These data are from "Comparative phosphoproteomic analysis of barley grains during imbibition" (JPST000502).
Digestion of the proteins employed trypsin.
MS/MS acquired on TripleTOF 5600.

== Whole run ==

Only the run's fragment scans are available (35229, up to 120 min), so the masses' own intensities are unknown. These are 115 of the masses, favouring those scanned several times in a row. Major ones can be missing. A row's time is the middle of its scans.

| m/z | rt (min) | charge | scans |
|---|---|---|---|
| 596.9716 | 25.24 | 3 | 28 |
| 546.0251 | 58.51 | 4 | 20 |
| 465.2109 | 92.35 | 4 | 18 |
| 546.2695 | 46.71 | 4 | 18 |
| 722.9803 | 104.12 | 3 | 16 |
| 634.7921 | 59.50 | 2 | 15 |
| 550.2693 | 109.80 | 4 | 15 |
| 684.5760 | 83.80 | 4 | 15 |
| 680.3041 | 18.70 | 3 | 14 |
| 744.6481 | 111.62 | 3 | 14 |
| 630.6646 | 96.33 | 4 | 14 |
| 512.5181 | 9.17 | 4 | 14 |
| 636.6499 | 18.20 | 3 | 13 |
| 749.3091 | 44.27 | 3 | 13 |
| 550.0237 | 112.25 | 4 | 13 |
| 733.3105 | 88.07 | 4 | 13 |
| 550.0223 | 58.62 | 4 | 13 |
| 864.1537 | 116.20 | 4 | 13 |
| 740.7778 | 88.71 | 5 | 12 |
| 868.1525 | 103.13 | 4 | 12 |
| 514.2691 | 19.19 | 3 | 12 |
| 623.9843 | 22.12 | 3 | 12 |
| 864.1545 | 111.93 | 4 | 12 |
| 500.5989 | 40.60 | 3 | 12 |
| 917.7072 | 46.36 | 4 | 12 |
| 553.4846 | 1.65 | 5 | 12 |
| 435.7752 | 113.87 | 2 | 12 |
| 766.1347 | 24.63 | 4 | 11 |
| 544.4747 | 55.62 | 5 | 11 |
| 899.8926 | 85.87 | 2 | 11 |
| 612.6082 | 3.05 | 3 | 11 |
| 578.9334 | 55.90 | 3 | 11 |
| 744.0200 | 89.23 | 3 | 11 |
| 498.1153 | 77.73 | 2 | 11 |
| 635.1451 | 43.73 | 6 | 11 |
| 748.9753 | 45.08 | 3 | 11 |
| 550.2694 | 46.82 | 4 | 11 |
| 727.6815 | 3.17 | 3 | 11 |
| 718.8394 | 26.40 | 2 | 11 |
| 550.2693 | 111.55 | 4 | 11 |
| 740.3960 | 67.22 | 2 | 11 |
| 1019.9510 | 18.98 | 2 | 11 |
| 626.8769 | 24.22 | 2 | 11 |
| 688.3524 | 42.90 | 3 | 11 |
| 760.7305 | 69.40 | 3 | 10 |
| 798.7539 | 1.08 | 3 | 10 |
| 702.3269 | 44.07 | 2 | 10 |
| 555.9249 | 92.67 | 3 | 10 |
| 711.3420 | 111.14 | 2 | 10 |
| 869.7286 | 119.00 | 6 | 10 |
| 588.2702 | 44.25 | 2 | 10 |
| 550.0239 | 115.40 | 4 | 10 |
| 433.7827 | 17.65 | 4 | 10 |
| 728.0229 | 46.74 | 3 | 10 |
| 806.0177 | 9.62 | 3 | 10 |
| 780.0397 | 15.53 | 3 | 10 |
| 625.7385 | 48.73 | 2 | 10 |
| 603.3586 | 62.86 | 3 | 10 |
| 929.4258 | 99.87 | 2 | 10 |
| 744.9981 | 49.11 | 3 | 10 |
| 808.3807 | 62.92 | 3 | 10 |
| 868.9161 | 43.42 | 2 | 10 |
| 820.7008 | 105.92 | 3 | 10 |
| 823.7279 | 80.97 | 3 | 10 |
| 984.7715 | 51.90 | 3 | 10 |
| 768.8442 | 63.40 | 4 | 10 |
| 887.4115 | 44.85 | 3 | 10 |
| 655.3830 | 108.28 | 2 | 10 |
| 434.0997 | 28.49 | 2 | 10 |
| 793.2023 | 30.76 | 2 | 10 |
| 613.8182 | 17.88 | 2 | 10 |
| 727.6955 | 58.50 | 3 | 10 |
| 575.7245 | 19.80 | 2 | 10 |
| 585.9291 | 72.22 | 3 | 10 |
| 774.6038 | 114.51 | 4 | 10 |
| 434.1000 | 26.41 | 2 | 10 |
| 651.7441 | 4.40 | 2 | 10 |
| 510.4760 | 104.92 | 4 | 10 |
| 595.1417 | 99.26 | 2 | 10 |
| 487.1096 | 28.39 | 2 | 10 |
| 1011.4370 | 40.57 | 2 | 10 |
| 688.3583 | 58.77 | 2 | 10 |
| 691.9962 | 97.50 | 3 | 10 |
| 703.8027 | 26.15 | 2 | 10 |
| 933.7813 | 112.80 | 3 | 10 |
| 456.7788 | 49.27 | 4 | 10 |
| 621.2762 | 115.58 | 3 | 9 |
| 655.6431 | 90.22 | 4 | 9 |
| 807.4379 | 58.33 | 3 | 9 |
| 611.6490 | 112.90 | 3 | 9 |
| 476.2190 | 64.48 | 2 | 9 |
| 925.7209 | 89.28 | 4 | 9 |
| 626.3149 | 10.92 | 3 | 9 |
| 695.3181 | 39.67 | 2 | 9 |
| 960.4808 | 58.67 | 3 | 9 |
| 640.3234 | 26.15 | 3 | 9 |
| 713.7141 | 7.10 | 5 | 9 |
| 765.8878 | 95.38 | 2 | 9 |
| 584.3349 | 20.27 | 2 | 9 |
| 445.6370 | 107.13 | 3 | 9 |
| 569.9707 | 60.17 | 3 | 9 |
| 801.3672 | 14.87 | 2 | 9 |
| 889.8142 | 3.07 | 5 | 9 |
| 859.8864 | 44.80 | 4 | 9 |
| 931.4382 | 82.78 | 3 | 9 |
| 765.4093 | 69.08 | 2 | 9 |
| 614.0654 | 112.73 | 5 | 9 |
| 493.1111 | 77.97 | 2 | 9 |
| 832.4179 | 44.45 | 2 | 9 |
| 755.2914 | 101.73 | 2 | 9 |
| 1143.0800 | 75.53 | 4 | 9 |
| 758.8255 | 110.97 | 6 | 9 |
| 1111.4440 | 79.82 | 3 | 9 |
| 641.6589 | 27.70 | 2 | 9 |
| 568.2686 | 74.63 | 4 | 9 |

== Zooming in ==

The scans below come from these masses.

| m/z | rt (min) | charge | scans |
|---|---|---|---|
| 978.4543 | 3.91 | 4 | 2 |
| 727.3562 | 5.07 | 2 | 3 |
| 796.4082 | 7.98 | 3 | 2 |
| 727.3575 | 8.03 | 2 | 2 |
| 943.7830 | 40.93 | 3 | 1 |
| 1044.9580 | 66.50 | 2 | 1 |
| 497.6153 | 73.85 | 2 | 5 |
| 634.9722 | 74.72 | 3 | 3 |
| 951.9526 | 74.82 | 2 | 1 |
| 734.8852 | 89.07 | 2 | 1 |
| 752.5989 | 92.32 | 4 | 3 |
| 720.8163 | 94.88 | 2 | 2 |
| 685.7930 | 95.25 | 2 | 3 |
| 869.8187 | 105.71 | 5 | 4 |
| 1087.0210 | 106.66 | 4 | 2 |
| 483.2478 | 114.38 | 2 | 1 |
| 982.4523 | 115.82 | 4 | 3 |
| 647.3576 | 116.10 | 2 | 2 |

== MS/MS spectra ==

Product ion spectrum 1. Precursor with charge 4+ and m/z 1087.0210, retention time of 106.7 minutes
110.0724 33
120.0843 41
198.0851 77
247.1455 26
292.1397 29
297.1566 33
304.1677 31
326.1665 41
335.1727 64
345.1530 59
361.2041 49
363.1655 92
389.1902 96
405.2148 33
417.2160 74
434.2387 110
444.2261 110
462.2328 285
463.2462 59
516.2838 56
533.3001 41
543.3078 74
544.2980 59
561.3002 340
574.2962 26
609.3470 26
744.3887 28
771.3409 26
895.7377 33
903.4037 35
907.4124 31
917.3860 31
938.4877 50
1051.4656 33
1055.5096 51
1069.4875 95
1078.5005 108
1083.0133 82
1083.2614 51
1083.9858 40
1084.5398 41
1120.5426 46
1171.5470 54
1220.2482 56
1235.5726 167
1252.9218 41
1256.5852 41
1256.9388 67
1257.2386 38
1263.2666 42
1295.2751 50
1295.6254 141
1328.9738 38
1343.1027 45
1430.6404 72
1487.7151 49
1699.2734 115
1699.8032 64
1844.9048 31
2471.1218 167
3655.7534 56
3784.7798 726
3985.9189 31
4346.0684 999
Fragment matches: y4 574.2962, y19 2+ 1235.5726, y21 2+ 1343.1027, y21 3+ 895.7377, y32 3784.7798, y33 3+ 1295.2751, b4 363.1655, b5 462.2328, b6 561.3002, b19 2+ 938.4877, b3-H2O 198.0851, b4-H2O 345.1530, b5-H2O 444.2261, a4 335.1727, a5 434.2387, internal-PGH 292.1397, internal-PPGH 389.1902, internal-SAFV 405.2148, imm(H) 110.0724
Top candidate: GSAFVVPPGHPVVEISSSQGSSNLQVVC[+305.0682]FEINAERNER
Estimated probability: 30%

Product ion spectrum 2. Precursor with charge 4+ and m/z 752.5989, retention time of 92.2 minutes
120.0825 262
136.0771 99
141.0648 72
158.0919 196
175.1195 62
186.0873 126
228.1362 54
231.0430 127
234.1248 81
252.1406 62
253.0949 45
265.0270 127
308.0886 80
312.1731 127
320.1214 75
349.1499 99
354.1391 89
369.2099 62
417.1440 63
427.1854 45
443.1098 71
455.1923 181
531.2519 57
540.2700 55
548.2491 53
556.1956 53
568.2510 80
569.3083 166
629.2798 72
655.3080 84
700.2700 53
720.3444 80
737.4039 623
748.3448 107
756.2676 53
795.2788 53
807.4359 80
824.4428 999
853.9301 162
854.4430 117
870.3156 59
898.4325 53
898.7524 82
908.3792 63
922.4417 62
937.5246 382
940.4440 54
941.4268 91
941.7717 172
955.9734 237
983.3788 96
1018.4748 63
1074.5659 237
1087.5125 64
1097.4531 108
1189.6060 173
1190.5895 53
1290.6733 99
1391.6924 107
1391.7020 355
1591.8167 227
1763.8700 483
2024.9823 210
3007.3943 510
Fragment matches: y1 175.1195, y2 312.1731, y5 569.3083, y7 737.4039, y7 2+ 369.2099, y8 824.4428, y9 937.5246, y10 1074.5659, y11 1189.6060, y12 1290.6733, y13 1391.7020, y15 1591.8167, y16 2+ 853.9301, y17 1763.8700, y18 2+ 955.9734, y19 2024.9823, y23 3+ 941.4268, b2 186.0873, b3 349.1499, b5 870.3156, b6 983.3788, b7 1097.4531, a2 158.0919, prec-NH3 4+ 748.3448, internal-LN 228.1362, internal-DH 253.0949, internal-TDH 354.1391, internal-TTDH 455.1923, internal-AYC[+305.0682]L 756.2676, imm(F) 120.0825, imm(Y) 136.0771
Top candidate: NAYC[+305.0682]LLNFGDSITTDHISPAGSIHR
Estimated probability: 85%

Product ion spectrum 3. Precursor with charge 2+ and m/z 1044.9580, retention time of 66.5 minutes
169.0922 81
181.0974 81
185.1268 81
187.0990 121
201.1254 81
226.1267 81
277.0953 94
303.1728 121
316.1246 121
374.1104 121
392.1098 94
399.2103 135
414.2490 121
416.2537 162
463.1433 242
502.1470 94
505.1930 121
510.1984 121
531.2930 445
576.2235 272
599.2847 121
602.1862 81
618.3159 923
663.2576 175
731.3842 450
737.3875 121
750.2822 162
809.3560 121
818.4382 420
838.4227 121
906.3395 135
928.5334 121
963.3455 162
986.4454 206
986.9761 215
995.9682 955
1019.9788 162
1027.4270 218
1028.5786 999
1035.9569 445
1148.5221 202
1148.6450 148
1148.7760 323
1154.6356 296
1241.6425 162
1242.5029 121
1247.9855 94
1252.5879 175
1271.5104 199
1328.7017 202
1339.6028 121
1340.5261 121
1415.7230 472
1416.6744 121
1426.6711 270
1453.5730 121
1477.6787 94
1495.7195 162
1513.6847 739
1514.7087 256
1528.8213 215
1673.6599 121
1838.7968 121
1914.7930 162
Fragment matches: y2 303.1728, y3 416.2537, y4 531.2930, y5 618.3159, y7 818.4382, y9 1028.5786, y11 1252.5879, y12 1339.6028, y13 1426.6711, y14 1513.6847, b4 463.1433, b5 576.2235, b6 663.2576, b12 1271.5104, b16 1673.6599, b18 1914.7930, y11-H3PO4 1154.6356, y12-H3PO4 1241.6425, y13-H3PO4 1328.7017, y14-H3PO4 1415.7230, y15-H3PO4 1528.8213, y16-H3PO4 2+ 838.4227, b13-H2O 1340.5261, b14-H2O 1453.5730, prec-H3PO4 2+ 995.9682, prec-H2O 2+ 1035.9569, internal-DEM[+15.9949] 392.1098, internal-DEM[+15.9949]I 505.1930
Top candidate: ADEM[+15.9949]ISSSGS[+79.9663]PLSLSDLQR
Estimated probability: 98%

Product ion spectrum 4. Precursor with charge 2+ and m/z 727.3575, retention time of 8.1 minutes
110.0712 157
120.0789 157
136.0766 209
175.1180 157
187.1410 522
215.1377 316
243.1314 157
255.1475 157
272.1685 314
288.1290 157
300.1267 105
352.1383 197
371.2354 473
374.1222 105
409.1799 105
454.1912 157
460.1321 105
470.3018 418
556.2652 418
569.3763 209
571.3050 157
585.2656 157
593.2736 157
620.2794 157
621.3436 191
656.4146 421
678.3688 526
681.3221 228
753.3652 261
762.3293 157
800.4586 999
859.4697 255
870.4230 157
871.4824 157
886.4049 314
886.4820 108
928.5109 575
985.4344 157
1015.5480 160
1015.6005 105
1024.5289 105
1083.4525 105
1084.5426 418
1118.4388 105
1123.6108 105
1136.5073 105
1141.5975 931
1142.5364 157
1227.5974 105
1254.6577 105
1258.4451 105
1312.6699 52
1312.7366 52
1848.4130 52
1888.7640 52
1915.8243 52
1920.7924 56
Fragment matches: y1 175.1180, y2 272.1685, y3 371.2354, y4 470.3018, y5 569.3763, y6 656.4146, y8 800.4586, y9 871.4824, y10 928.5109, y11 1015.5480, y13 2+ 620.2794, b2 215.1377, b12 1083.4525, y2-NH3 255.1475, y13-H3PO4 1141.5975, y13-H3PO4 2+ 571.3050, y14-H3PO4 1254.6577, b7-H3PO4 556.2652, b11-H3PO4 886.4049, b13-H3PO4 1084.5426, a2 187.1410, prec-H3PO4 2+ 678.3688
Top candidate: TLGS[+79.9663]SGAGSSVVVPR
Estimated probability: 95%

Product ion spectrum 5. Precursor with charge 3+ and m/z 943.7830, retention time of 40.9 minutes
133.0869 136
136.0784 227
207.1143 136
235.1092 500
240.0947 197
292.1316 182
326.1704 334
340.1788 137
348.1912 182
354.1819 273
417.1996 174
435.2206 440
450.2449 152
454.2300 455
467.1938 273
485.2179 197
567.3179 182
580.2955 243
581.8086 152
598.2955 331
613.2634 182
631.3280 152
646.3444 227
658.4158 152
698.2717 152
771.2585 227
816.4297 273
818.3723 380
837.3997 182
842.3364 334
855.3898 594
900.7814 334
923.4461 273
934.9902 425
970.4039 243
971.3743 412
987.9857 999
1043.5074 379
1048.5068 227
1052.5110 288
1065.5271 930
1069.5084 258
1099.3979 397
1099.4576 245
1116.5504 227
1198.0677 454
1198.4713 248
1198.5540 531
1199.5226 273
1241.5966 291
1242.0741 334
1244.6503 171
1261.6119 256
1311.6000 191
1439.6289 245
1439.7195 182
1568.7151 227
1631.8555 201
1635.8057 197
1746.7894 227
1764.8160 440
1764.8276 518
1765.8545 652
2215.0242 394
Fragment matches: y4 771.2585, y6 971.3743, y7 1099.4576, y9 1311.6000, y10 1439.6289, y11 1568.7151, y13 1764.8160, y15 2+ 987.9857, y16 2+ 1052.5110, y17 2+ 1116.5504, y18 2+ 1198.0677, y19 2+ 1241.5966, b2 235.1092, b3 348.1912, b4 435.2206, b5 598.2955, b7 855.3898, b9 1065.5271, b14 1631.8555, y13-H2O 1746.7894, y16-H2O 2+ 1043.5074, y17-NH3 2215.0242, b9-NH3 1048.5068, b11-NH3 1244.6503, a2 207.1143, internal-YQ 292.1316, internal-PVE 326.1704, internal-PVEQ 454.2300, internal-PVEQL 567.3179, imm(Y) 136.0784
Top candidate: YALSYQEPIPVEQLVQSLC[+305.0682]DTK
Estimated probability: 85%

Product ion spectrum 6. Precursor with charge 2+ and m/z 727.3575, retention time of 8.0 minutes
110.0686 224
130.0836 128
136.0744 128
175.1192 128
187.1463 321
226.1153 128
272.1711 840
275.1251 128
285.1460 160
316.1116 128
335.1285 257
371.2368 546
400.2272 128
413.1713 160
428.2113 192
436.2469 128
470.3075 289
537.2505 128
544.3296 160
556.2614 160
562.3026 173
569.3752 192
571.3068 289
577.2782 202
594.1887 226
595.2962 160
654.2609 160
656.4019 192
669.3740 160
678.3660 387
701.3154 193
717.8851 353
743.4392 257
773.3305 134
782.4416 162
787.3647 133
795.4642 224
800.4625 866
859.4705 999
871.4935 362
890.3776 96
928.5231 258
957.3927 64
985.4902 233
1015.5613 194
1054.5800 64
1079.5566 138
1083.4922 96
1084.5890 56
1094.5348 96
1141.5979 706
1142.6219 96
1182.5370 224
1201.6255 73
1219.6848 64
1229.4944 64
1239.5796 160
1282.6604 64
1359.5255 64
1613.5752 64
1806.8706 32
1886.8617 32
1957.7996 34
Same precursor as scan 4 and at about the same time. Shared peaks include scan 4's y3, y4, y5, y6, y8, y9, y10 and y11.
Fragment matches: y1 175.1192, y2 272.1711, y3 371.2368, y4 470.3075, y5 569.3752, y6 656.4019, y7 743.4392, y8 800.4625, y9 871.4935, y9 2+ 436.2469, y10 928.5231, y11 1015.5613, y13 1239.5796, b7 654.2609, b12 1083.4922, b13 1182.5370, y8-H2O 782.4416, y12-H3PO4 1084.5890, y13-H3PO4 1141.5979, y13-H3PO4 2+ 571.3068, b5-H3PO4 428.2113, b10-H3PO4 787.3647, b12-H3PO4 985.4902, a2 187.1463, prec-H3PO4 2+ 678.3660
Top candidate: TLGS[+79.9663]SGAGSSVVVPR
Estimated probability: 95%

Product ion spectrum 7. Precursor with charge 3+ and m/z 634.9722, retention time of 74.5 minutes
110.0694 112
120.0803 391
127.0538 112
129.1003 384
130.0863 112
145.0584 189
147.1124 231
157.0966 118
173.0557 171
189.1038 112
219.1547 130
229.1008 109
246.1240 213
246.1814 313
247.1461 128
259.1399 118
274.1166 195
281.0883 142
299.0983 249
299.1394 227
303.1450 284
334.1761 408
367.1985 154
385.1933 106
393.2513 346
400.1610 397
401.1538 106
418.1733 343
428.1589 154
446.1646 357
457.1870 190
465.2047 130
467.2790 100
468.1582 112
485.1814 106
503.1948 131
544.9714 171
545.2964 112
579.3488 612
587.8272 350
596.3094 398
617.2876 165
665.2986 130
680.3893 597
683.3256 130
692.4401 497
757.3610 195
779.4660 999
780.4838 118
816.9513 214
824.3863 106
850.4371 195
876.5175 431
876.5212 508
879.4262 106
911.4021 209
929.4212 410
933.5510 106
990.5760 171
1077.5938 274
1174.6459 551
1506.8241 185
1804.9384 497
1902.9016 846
Fragment matches: y1 147.1124, y2 246.1814, y3 393.2513, y5 579.3488, y6 692.4401, y7 779.4660, y8 876.5175, y9 933.5510, y9 2+ 467.2790, y10 990.5760, y11 1077.5938, y12 1174.6459, y12 2+ 587.8272, y14 2+ 680.3893, y15 1506.8241, b2 173.0557, y1-NH3 130.0863, y17-H3PO4 2+ 816.9513, b4-H3PO4 299.0983, b5-H3PO4 446.1646, b6-H3PO4 503.1948, b11-H3PO4 929.4212, b11-H3PO4 2+ 465.2047, a2 145.0584, prec 1902.9016, internal-VF 247.1461, internal-SVF 334.1761, imm(F) 120.0803
Top candidate: DGGS[+79.9663]FGKPSGGPSLSVFVK
Estimated probability: 99%

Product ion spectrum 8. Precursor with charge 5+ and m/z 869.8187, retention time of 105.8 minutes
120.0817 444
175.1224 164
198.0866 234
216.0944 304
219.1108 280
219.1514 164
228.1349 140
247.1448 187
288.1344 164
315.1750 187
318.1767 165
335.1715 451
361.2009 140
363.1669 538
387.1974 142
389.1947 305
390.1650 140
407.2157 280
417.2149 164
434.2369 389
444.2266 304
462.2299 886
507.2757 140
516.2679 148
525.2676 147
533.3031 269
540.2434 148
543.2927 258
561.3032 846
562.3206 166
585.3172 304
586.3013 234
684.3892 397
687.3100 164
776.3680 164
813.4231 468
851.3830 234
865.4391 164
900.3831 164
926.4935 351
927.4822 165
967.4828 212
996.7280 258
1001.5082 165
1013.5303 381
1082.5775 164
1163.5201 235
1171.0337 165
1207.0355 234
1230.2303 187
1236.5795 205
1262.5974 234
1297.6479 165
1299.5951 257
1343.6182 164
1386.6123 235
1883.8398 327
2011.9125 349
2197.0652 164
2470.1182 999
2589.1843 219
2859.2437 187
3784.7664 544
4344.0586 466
Fragment matches: y1 175.1224, y8 1001.5082, y13 1883.8398, y14 2011.9125, y17 2+ 1163.5201, y18 2+ 1207.0355, y19 2470.1182, y20 2+ 1299.5951, y22 2+ 1386.6123, y23 2859.2437, y32 3784.7664, b3 216.0944, b4 363.1669, b5 462.2299, b6 561.3032, b3-H2O 198.0866, b5-H2O 444.2266, b6-H2O 543.2927, b18-H2O 2+ 865.4391, a4 335.1715, a5 434.2369, internal-AF 219.1108, internal-FV-CO 219.1514, internal-NL 228.1349, internal-FV 247.1448, internal-PPGH 389.1947, internal-SSSQ 390.1650, internal-PPGHPV 585.3172, imm(F) 120.0817
Top candidate: GSAFVVPPGHPVVEISSSQGSSNLQVVC[+305.0682]FEINAERNER
Estimated probability: 30%

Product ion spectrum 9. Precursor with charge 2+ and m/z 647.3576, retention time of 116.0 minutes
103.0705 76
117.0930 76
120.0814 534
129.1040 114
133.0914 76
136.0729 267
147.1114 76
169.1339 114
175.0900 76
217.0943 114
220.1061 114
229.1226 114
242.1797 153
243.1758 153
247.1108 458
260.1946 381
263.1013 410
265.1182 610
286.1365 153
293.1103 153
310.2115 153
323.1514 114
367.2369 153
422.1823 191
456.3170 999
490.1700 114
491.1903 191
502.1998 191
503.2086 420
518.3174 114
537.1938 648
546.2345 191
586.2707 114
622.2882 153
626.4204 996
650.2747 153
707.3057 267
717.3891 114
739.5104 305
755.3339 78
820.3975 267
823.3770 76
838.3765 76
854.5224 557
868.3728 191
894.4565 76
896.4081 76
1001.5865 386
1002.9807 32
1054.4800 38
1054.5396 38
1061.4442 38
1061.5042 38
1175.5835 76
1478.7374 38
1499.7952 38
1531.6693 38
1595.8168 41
Fragment matches: y1 147.1114, y2 260.1946, y4 456.3170, y6 626.4204, y7 739.5104, y8 854.5224, y9 1001.5865, b2 293.1103, b7 838.3765, b4-H2O 537.1938, b5-H2O 650.2747, b6-H2O 707.3057, b7-H2O 820.3975, a2 265.1182, internal-FD 263.1013, internal-DLG 286.1365, internal-LPV 310.2115, imm(F) 120.0814, imm(Y) 136.0729
Top candidate: EYFDLGLPVIK
Estimated probability: 99%

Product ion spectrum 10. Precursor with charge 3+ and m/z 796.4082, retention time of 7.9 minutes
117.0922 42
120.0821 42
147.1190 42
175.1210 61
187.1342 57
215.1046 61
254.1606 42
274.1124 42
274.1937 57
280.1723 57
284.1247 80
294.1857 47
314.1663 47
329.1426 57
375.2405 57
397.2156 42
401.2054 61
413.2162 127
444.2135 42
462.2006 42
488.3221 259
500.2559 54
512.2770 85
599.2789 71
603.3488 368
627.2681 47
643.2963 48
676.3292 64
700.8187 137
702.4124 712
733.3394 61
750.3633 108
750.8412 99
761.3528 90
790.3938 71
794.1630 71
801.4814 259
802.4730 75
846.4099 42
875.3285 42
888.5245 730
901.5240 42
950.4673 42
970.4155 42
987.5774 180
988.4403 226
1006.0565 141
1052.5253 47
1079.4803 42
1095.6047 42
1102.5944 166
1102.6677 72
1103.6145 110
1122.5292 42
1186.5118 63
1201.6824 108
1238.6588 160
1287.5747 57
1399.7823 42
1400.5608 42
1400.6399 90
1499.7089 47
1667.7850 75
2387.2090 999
Fragment matches: y1 175.1210, y2 274.1937, y3 375.2405, y4 488.3221, y5 603.3488, y6 702.4124, y7 801.4814, y8 888.5245, y9 987.5774, y10 1102.5944, y11 1201.6824, y13 1399.7823, y16 2+ 901.5240, b8 988.4403, b10 1186.5118, b11 2+ 643.2963, b12 1400.6399, b12 2+ 700.8187, b13 1499.7089, b13 2+ 750.3633, b17 2+ 950.4673, b8-H2O 970.4155, b15-H2O 1667.7850, prec-H2O 3+ 790.3938, prec 2387.2090, internal-VD 215.1046, internal-VDVS 401.2054, internal-PTVDV 512.2770, imm(F) 120.0821
Top candidate: LTGM[+15.9949]S[+79.9663]FRVPTVDVSVVDLTVR
Estimated probability: 55%
Alternative assignments: LT[+79.9663]GM[+15.9949]SFRVPTVDVSVVDLTVR [45%]

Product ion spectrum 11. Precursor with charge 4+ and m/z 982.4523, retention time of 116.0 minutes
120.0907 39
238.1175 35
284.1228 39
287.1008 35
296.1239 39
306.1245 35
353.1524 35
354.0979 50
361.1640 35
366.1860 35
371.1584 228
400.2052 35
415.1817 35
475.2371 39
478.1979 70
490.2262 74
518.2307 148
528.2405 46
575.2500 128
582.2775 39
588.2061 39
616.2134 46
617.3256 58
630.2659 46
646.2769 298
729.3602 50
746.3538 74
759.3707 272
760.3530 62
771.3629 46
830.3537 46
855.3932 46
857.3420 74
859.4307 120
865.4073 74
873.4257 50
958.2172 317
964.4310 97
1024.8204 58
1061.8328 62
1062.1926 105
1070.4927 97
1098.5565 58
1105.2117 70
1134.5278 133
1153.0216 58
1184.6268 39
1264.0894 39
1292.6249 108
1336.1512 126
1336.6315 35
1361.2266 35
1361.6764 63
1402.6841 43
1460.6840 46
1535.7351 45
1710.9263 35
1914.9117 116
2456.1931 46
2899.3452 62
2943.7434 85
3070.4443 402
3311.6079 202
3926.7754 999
Fragment matches: y3 475.2371, y5 617.3256, y6 746.3538, y7 859.4307, y9 1134.5278, y11 1361.6764, y21 2456.1931, y22 2+ 1264.0894, y23 2+ 1292.6249, y24 2+ 1336.1512, y28 3070.4443, y28 2+ 1535.7351, y29 3+ 1061.8328, y31 3311.6079, b5 616.2134, b8 857.3420, b4-H3PO4 371.1584, b5-H3PO4 518.2307, b6-H3PO4 575.2500, b7-H3PO4 646.2769, b8-H3PO4 759.3707, b16-H3PO4 1460.6840, a5 588.2061, prec 3926.7754, internal-GDN 287.1008
Top candidate: SVS[+79.9663]DFGAIGDNLSGASVVSGHDHLYNLQM[+15.9949]LEAAYHR
Estimated probability: 50%
Alternative assignments: S[+79.9663]VSDFGAIGDNLSGASVVSGHDHLYNLQM[+15.9949]LEAAYHR [40%]

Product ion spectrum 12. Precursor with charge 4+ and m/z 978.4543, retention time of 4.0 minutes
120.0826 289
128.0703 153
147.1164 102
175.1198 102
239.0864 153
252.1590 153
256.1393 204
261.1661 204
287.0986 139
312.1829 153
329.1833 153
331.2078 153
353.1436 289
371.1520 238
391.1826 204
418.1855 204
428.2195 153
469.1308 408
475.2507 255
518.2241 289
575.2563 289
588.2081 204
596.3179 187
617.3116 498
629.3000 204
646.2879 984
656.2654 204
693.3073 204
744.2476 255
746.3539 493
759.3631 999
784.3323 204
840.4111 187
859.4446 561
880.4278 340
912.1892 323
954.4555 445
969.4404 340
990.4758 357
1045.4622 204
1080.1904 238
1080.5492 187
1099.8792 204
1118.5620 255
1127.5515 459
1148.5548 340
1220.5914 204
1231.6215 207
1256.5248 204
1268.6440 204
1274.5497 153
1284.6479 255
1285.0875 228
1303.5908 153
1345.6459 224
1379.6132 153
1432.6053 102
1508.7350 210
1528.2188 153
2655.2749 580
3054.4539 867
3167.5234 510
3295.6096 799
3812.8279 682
Fragment matches: y1 175.1198, y2 312.1829, y5 617.3116, y6 746.3539, y7 859.4446, y8 990.4758, y9 1118.5620, y10 1231.6215, y11 1345.6459, y12 1508.7350, y19 2+ 1127.5515, y21 2+ 1220.5914, y23 2+ 1284.6479, y24 2655.2749, y28 3054.4539, y29 3167.5234, y30 3+ 1080.1904, y31 3295.6096, b4 469.1308, b7 744.2476, b12 1256.5248, b4-H3PO4 371.1520, b5-H3PO4 518.2241, b6-H3PO4 575.2563, b7-H3PO4 646.2879, b8-H3PO4 759.3631, b11-H3PO4 1045.4622, b25-H2O 2+ 1274.5497, internal-GDN 287.0986, internal-LSGA 329.1833, imm(F) 120.0826
Top candidate: S[+79.9663]VSDFGAIGDNLSGASVVSGHDHLYNLQMLEAAYHR
Estimated probability: 65%
Alternative assignments: SVS[+79.9663]DFGAIGDNLSGASVVSGHDHLYNLQMLEAAYHR [35%]

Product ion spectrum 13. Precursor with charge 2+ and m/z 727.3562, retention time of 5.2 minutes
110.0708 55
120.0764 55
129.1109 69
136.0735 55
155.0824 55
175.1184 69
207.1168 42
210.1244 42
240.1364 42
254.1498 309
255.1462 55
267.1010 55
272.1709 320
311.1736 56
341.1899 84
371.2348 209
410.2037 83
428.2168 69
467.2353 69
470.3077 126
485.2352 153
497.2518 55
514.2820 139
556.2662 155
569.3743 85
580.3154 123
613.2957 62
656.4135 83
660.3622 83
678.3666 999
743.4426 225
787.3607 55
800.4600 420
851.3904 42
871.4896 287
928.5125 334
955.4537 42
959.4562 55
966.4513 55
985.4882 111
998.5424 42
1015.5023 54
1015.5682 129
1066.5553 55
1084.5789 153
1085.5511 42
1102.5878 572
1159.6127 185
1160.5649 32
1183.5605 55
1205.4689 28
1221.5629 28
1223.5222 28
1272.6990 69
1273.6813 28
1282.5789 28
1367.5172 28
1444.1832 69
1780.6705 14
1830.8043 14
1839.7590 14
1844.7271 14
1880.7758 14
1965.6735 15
The same precursor as scan 4, but 3 min earlier. A modification may sit on another residue here, which would move the fragments between the two sites. The peaks in common include scan 4's y3, y4, y5, y6, y8, y9, y10 and y11.
Fragment matches: y1 175.1184, y2 272.1709, y3 371.2348, y4 470.3077, y5 569.3743, y6 656.4135, y7 743.4426, y8 800.4600, y9 871.4896, y10 928.5125, y11 1015.5682, y12 1102.5878, y13 1159.6127, y13 2+ 580.3154, y14 1272.6990, y2-NH3 255.1462, y11-NH3 998.5424, y12-NH3 1085.5511, b3-H3PO4 254.1498, b5-H3PO4 428.2168, b6-H3PO4 485.2352, b7-H3PO4 556.2662, b8-H3PO4 613.2957, b10-H3PO4 787.3607, b12-H3PO4 985.4882, b13-H3PO4 1084.5789, prec-H3PO4 2+ 678.3666
Top candidate: T[+79.9663]LGSSGAGSSVVVPR
Estimated probability: 98%

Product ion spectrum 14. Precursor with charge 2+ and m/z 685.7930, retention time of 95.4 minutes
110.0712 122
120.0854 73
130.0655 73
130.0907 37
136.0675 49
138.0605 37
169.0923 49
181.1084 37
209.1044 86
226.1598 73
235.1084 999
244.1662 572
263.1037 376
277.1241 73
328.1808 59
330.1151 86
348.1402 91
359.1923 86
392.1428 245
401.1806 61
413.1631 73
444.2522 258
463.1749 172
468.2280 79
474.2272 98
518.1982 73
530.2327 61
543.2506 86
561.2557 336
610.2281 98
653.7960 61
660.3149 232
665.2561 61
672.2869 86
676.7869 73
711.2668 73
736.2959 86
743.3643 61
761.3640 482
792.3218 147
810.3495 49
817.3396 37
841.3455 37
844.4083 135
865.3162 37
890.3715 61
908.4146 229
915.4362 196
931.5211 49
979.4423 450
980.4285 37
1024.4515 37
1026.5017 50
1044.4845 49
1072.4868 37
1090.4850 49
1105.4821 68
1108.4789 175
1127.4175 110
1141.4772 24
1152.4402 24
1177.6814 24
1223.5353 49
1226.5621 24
Fragment matches: y2 244.1662, y3 359.1923, y4 474.2272, y5 561.2557, y6 660.3149, y7 761.3640, y8 908.4146, y9 979.4423, y10 1108.4789, b2 263.1037, b3 392.1428, b4 463.1749, b5 610.2281, b6 711.2668, b7 810.3495, b10 1127.4175, y5-H2O 543.2506, y7-H2O 743.3643, y8-CH4SO 844.4083, y10-CH4SO 1044.4845, y10-H2O 1090.4850, b7-H2O 792.3218, a2 235.1084, prec-CH4SO 2+ 653.7960, prec-H2O 2+ 676.7869
Top candidate: DFEAM[+15.9949]TVSDDPK
Estimated probability: 99%

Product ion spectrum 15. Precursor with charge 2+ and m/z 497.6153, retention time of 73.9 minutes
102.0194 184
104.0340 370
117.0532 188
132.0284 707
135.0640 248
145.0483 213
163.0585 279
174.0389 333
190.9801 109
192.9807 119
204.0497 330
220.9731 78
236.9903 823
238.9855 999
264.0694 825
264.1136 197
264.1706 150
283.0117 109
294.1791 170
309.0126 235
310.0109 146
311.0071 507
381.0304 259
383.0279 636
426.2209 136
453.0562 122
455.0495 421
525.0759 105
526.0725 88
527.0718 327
Fragment matches: no assignments
Top candidate: no reliable match

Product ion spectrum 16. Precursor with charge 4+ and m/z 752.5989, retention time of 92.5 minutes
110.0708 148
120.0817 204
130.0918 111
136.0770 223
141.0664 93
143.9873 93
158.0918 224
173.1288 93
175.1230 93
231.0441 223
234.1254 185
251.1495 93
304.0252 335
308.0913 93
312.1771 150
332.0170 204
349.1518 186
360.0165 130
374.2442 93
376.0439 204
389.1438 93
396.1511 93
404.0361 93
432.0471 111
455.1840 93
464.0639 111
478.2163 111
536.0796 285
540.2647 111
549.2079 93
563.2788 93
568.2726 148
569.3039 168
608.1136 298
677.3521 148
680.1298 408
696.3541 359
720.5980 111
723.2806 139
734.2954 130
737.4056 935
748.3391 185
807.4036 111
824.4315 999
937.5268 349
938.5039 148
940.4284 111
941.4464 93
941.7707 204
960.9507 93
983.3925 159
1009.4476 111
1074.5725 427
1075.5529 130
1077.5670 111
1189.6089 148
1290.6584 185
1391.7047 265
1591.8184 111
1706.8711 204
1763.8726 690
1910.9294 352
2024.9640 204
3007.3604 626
Same precursor as scan 2 and at about the same time. Shared peaks include that scan's y10, y11, y12, y13, y15, y17, y19 and y23 3+.
Fragment matches: y2 312.1771, y7 737.4056, y8 824.4315, y9 937.5268, y10 1074.5725, y11 1189.6089, y12 1290.6584, y13 1391.7047, y13 2+ 696.3541, y15 1591.8184, y16 1706.8711, y17 1763.8726, y18 1910.9294, y19 2024.9640, y23 3+ 941.4464, b3 349.1518, b6 983.3925, y8-NH3 807.4036, a2 158.0918, prec-NH3 4+ 748.3391, prec 3007.3604, internal-HI 251.1495, imm(H) 110.0708, imm(F) 120.0817, imm(Y) 136.0770
Top candidate: NAYC[+305.0682]LLNFGDSITTDHISPAGSIHR
Estimated probability: 85%

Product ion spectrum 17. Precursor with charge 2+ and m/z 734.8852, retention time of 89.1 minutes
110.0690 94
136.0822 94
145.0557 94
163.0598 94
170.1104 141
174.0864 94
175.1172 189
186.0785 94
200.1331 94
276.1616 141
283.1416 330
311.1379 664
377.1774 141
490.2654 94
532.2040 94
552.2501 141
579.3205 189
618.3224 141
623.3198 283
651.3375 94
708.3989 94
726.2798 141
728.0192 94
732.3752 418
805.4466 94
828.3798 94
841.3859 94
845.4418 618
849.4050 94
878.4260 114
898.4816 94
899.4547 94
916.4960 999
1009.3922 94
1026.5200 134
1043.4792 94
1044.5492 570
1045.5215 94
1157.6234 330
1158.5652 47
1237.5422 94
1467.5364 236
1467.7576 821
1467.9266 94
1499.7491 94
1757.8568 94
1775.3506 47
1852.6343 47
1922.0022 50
Fragment matches: y1 175.1172, y3 377.1774, y4 490.2654, y5 618.3224, y6 732.3752, y7 845.4418, y8 916.4960, y9 1044.5492, y10 1157.6234, y10 2+ 579.3205, b2 311.1379, b5 623.3198, y8-H2O 898.4816, y8-NH3 899.4547, y9-H2O 1026.5200, a2 283.1416, prec 1467.7576
Top candidate: YFLQAINQLSDR picked at isotope +1
Estimated probability: 99%

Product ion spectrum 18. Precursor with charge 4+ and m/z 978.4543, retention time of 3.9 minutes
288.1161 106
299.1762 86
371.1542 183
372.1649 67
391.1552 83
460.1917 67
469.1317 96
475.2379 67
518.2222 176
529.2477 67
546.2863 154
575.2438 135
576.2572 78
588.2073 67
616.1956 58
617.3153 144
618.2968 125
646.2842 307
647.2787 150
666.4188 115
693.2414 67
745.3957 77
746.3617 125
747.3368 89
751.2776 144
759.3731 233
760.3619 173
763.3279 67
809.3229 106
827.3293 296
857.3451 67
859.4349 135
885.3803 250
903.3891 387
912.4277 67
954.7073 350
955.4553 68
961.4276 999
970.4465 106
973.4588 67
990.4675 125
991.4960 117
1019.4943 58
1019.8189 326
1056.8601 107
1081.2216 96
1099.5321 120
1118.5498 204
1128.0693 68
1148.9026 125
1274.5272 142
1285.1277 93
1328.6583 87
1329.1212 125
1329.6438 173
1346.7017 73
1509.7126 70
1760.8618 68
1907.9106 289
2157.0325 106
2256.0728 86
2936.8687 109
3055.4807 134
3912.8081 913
Fragment matches: y3 475.2379, y4 546.2863, y5 617.3153, y6 746.3617, y7 859.4349, y8 990.4675, y9 1118.5498, b4 469.1317, b5 616.1956, b8 857.3451, y4-NH3 529.2477, y8-NH3 973.4588, y11-NH3 1328.6583, b4-H3PO4 371.1542, b5-H3PO4 518.2222, b6-H3PO4 575.2438, b7-H3PO4 646.2842, b8-H3PO4 759.3731, b21-H3PO4 2+ 970.4465, a5 588.2073, internal-AYH 372.1649
Top candidate: S[+79.9663]VSDFGAIGDNLSGASVVSGHDHLYNLQMLEAAYHR
Estimated probability: 50%
Alternative assignments: SVS[+79.9663]DFGAIGDNLSGASVVSGHDHLYNLQMLEAAYHR [35%]

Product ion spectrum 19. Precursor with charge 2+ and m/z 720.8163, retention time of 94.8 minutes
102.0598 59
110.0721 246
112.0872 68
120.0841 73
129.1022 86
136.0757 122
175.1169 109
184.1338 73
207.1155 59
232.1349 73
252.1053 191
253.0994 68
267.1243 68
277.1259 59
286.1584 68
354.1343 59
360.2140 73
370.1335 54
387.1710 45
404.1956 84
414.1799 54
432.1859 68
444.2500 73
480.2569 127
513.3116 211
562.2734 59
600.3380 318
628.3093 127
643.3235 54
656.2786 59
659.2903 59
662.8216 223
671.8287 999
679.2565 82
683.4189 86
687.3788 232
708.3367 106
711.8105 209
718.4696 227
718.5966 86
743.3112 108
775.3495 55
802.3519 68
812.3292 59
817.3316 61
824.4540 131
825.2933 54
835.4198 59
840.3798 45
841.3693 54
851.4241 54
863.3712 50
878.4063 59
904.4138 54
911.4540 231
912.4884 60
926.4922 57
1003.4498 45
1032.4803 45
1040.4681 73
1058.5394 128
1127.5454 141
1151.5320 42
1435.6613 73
Fragment matches: y1 175.1169, y4 513.3116, y5 600.3380, y6 687.3788, y8 911.4540, y9 1058.5394, y10-H3PO4 1127.5454, y12-H3PO4 2+ 643.3235, b5-H3PO4 432.1859, b7-H3PO4 656.2786, b8-H3PO4 743.3112, b11-H3PO4 1040.4681, prec-H3PO4 2+ 671.8287, prec-H2O 2+ 711.8105, imm(H) 110.0721, imm(R-NH3) 112.0872
Top candidate: GSAS[+79.9663]FSHSSPLQR
Estimated probability: 85%
Alternative assignments: GS[+79.9663]ASFSHSSPLQR [15%]

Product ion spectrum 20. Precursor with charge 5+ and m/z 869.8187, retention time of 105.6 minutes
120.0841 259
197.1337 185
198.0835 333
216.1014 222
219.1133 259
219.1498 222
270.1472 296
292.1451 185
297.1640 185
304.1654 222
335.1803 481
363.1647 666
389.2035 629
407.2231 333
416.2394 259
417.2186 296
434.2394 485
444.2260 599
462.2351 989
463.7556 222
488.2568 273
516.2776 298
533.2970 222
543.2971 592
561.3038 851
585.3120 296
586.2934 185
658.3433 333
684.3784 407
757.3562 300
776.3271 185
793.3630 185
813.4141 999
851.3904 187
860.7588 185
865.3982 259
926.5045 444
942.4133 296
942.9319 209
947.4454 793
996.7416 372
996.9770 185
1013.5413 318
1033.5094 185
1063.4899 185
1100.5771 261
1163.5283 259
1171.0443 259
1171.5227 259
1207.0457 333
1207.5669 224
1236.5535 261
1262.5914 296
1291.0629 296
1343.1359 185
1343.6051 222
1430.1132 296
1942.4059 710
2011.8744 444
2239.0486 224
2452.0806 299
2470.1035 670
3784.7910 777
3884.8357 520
Fragment matches: y2 304.1654, y13 2+ 942.4133, y14 2011.8744, y16 2239.0486, y17 2+ 1163.5283, y18 2+ 1207.0457, y19 2470.1035, y23 2+ 1430.1132, y32 3784.7910, y33 2+ 1942.4059, b3 216.1014, b4 363.1647, b5 462.2351, b6 561.3038, b7 658.3433, y6-NH3 757.3562, y19-H2O 2452.0806, y20-NH3 2+ 1291.0629, b3-H2O 198.0835, b5-H2O 444.2260, b6-H2O 543.2971, a5 434.2394, internal-AF 219.1133, internal-PGHPV 488.2568, internal-PPGHPV 585.3120
Top candidate: GSAFVVPPGHPVVEISSSQGSSNLQVVC[+305.0682]FEINAERNER
Estimated probability: 35%

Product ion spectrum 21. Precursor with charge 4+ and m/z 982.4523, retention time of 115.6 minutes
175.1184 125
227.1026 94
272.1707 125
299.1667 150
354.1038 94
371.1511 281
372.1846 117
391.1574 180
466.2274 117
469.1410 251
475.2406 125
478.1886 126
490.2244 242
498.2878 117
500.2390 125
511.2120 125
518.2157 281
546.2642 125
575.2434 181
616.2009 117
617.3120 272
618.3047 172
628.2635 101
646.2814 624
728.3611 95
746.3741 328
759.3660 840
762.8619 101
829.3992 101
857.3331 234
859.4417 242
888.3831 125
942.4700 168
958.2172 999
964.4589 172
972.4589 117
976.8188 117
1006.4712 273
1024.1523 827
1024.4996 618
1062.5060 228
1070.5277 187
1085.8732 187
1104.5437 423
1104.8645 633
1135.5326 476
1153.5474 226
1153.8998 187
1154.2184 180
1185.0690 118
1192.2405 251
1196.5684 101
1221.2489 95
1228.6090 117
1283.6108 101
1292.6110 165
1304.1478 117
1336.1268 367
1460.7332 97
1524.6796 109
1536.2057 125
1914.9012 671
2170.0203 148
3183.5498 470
Fragment matches: y1 175.1184, y3 475.2406, y5 617.3120, y7 859.4417, y8 1006.4712, y12 2+ 762.8619, y19 2+ 1135.5326, y20 2+ 1185.0690, y23 2+ 1292.6110, y24 2+ 1336.1268, y28 3+ 1024.1523, y29 3183.5498, y31 3+ 1104.5437, y32 3+ 1153.5474, b3 354.1038, b5 616.2009, b8 857.3331, y8-CH4SO 942.4700, y9-CH4SO 1070.5277, y23-H2O 2+ 1283.6108, b4-H3PO4 371.1511, b5-H3PO4 518.2157, b6-H3PO4 575.2434, b7-H3PO4 646.2814, b8-H3PO4 759.3660, internal-NLSG 372.1846, internal-DFGA 391.1574
Top candidate: S[+79.9663]VSDFGAIGDNLSGASVVSGHDHLYNLQM[+15.9949]LEAAYHR
Estimated probability: 60%
Alternative assignments: SVS[+79.9663]DFGAIGDNLSGASVVSGHDHLYNLQM[+15.9949]LEAAYHR [25%]

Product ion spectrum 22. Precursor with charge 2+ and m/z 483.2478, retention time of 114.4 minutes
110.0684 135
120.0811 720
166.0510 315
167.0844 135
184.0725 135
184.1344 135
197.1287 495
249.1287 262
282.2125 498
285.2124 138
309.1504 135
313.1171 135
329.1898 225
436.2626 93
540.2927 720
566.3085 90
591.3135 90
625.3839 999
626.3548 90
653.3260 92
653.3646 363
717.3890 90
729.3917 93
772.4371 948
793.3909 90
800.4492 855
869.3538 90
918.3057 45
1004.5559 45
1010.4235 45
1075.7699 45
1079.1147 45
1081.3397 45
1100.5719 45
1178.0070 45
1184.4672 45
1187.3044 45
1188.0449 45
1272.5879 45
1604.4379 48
Fragment matches: y1 166.0510, y2 313.1171, y6 793.3909, b3 329.1898, b6 653.3646, y6-CH4SO 729.3917, imm(F) 120.0811
Top candidate: ATRPNLFM[+15.9949]
Estimated probability: 99%

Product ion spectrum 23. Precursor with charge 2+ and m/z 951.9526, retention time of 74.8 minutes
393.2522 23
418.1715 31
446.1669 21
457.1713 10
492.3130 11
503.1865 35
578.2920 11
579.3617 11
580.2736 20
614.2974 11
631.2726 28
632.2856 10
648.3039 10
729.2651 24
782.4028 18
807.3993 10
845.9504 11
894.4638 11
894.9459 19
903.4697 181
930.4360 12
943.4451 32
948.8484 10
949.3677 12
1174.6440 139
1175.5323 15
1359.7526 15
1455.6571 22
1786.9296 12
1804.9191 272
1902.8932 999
Fragment matches: y3 393.2522, y4 492.3130, y12 1174.6440, y14 1359.7526, b7 729.2651, b9 2+ 457.1713, b5-H3PO4 446.1669, b6-H3PO4 503.1865, b7-H3PO4 631.2726, prec-NH3 2+ 943.4451, prec 1902.8932
Top candidate: DGGS[+79.9663]FGKPSGGPSLSVFVK
Estimated probability: 90%

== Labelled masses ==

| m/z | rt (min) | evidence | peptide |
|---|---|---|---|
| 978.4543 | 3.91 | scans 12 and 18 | S[+79.9663]VSDFGAIGDNLSGASVVSGHDHLYNLQMLEAAYHR (site uncertain) |
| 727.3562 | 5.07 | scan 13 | T[+79.9663]LGSSGAGSSVVVPR |
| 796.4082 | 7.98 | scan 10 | LTGM[+15.9949]S[+79.9663]FRVPTVDVSVVDLTVR (site uncertain) |
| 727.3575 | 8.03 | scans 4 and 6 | TLGS[+79.9663]SGAGSSVVVPR |
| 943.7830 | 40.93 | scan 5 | YALSYQEPIPVEQLVQSLC[+305.0682]DTK |
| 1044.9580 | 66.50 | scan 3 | ADEM[+15.9949]ISSSGS[+79.9663]PLSLSDLQR |
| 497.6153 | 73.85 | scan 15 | unlabelled |
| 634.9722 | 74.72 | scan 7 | DGGS[+79.9663]FGKPSGGPSLSVFVK |
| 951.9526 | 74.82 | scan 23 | DGGS[+79.9663]FGKPSGGPSLSVFVK |
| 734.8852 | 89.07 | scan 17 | YFLQAINQLSDR picked at isotope +1 |
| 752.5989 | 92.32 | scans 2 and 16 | NAYC[+305.0682]LLNFGDSITTDHISPAGSIHR |
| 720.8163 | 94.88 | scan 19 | GSAS[+79.9663]FSHSSPLQR (site uncertain) |
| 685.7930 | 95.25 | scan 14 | DFEAM[+15.9949]TVSDDPK |
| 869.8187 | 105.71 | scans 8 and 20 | GSAFVVPPGHPVVEISSSQGSSNLQVVC[+305.0682]FEINAERNER (only a guess) |
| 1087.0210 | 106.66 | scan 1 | GSAFVVPPGHPVVEISSSQGSSNLQVVC[+305.0682]FEINAERNER (only a guess) |
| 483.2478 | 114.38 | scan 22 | ATRPNLFM[+15.9949] |
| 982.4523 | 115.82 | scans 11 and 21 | S[+79.9663]VSDFGAIGDNLSGASVVSGHDHLYNLQM[+15.9949]LEAAYHR (site uncertain) |
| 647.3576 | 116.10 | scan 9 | EYFDLGLPVIK |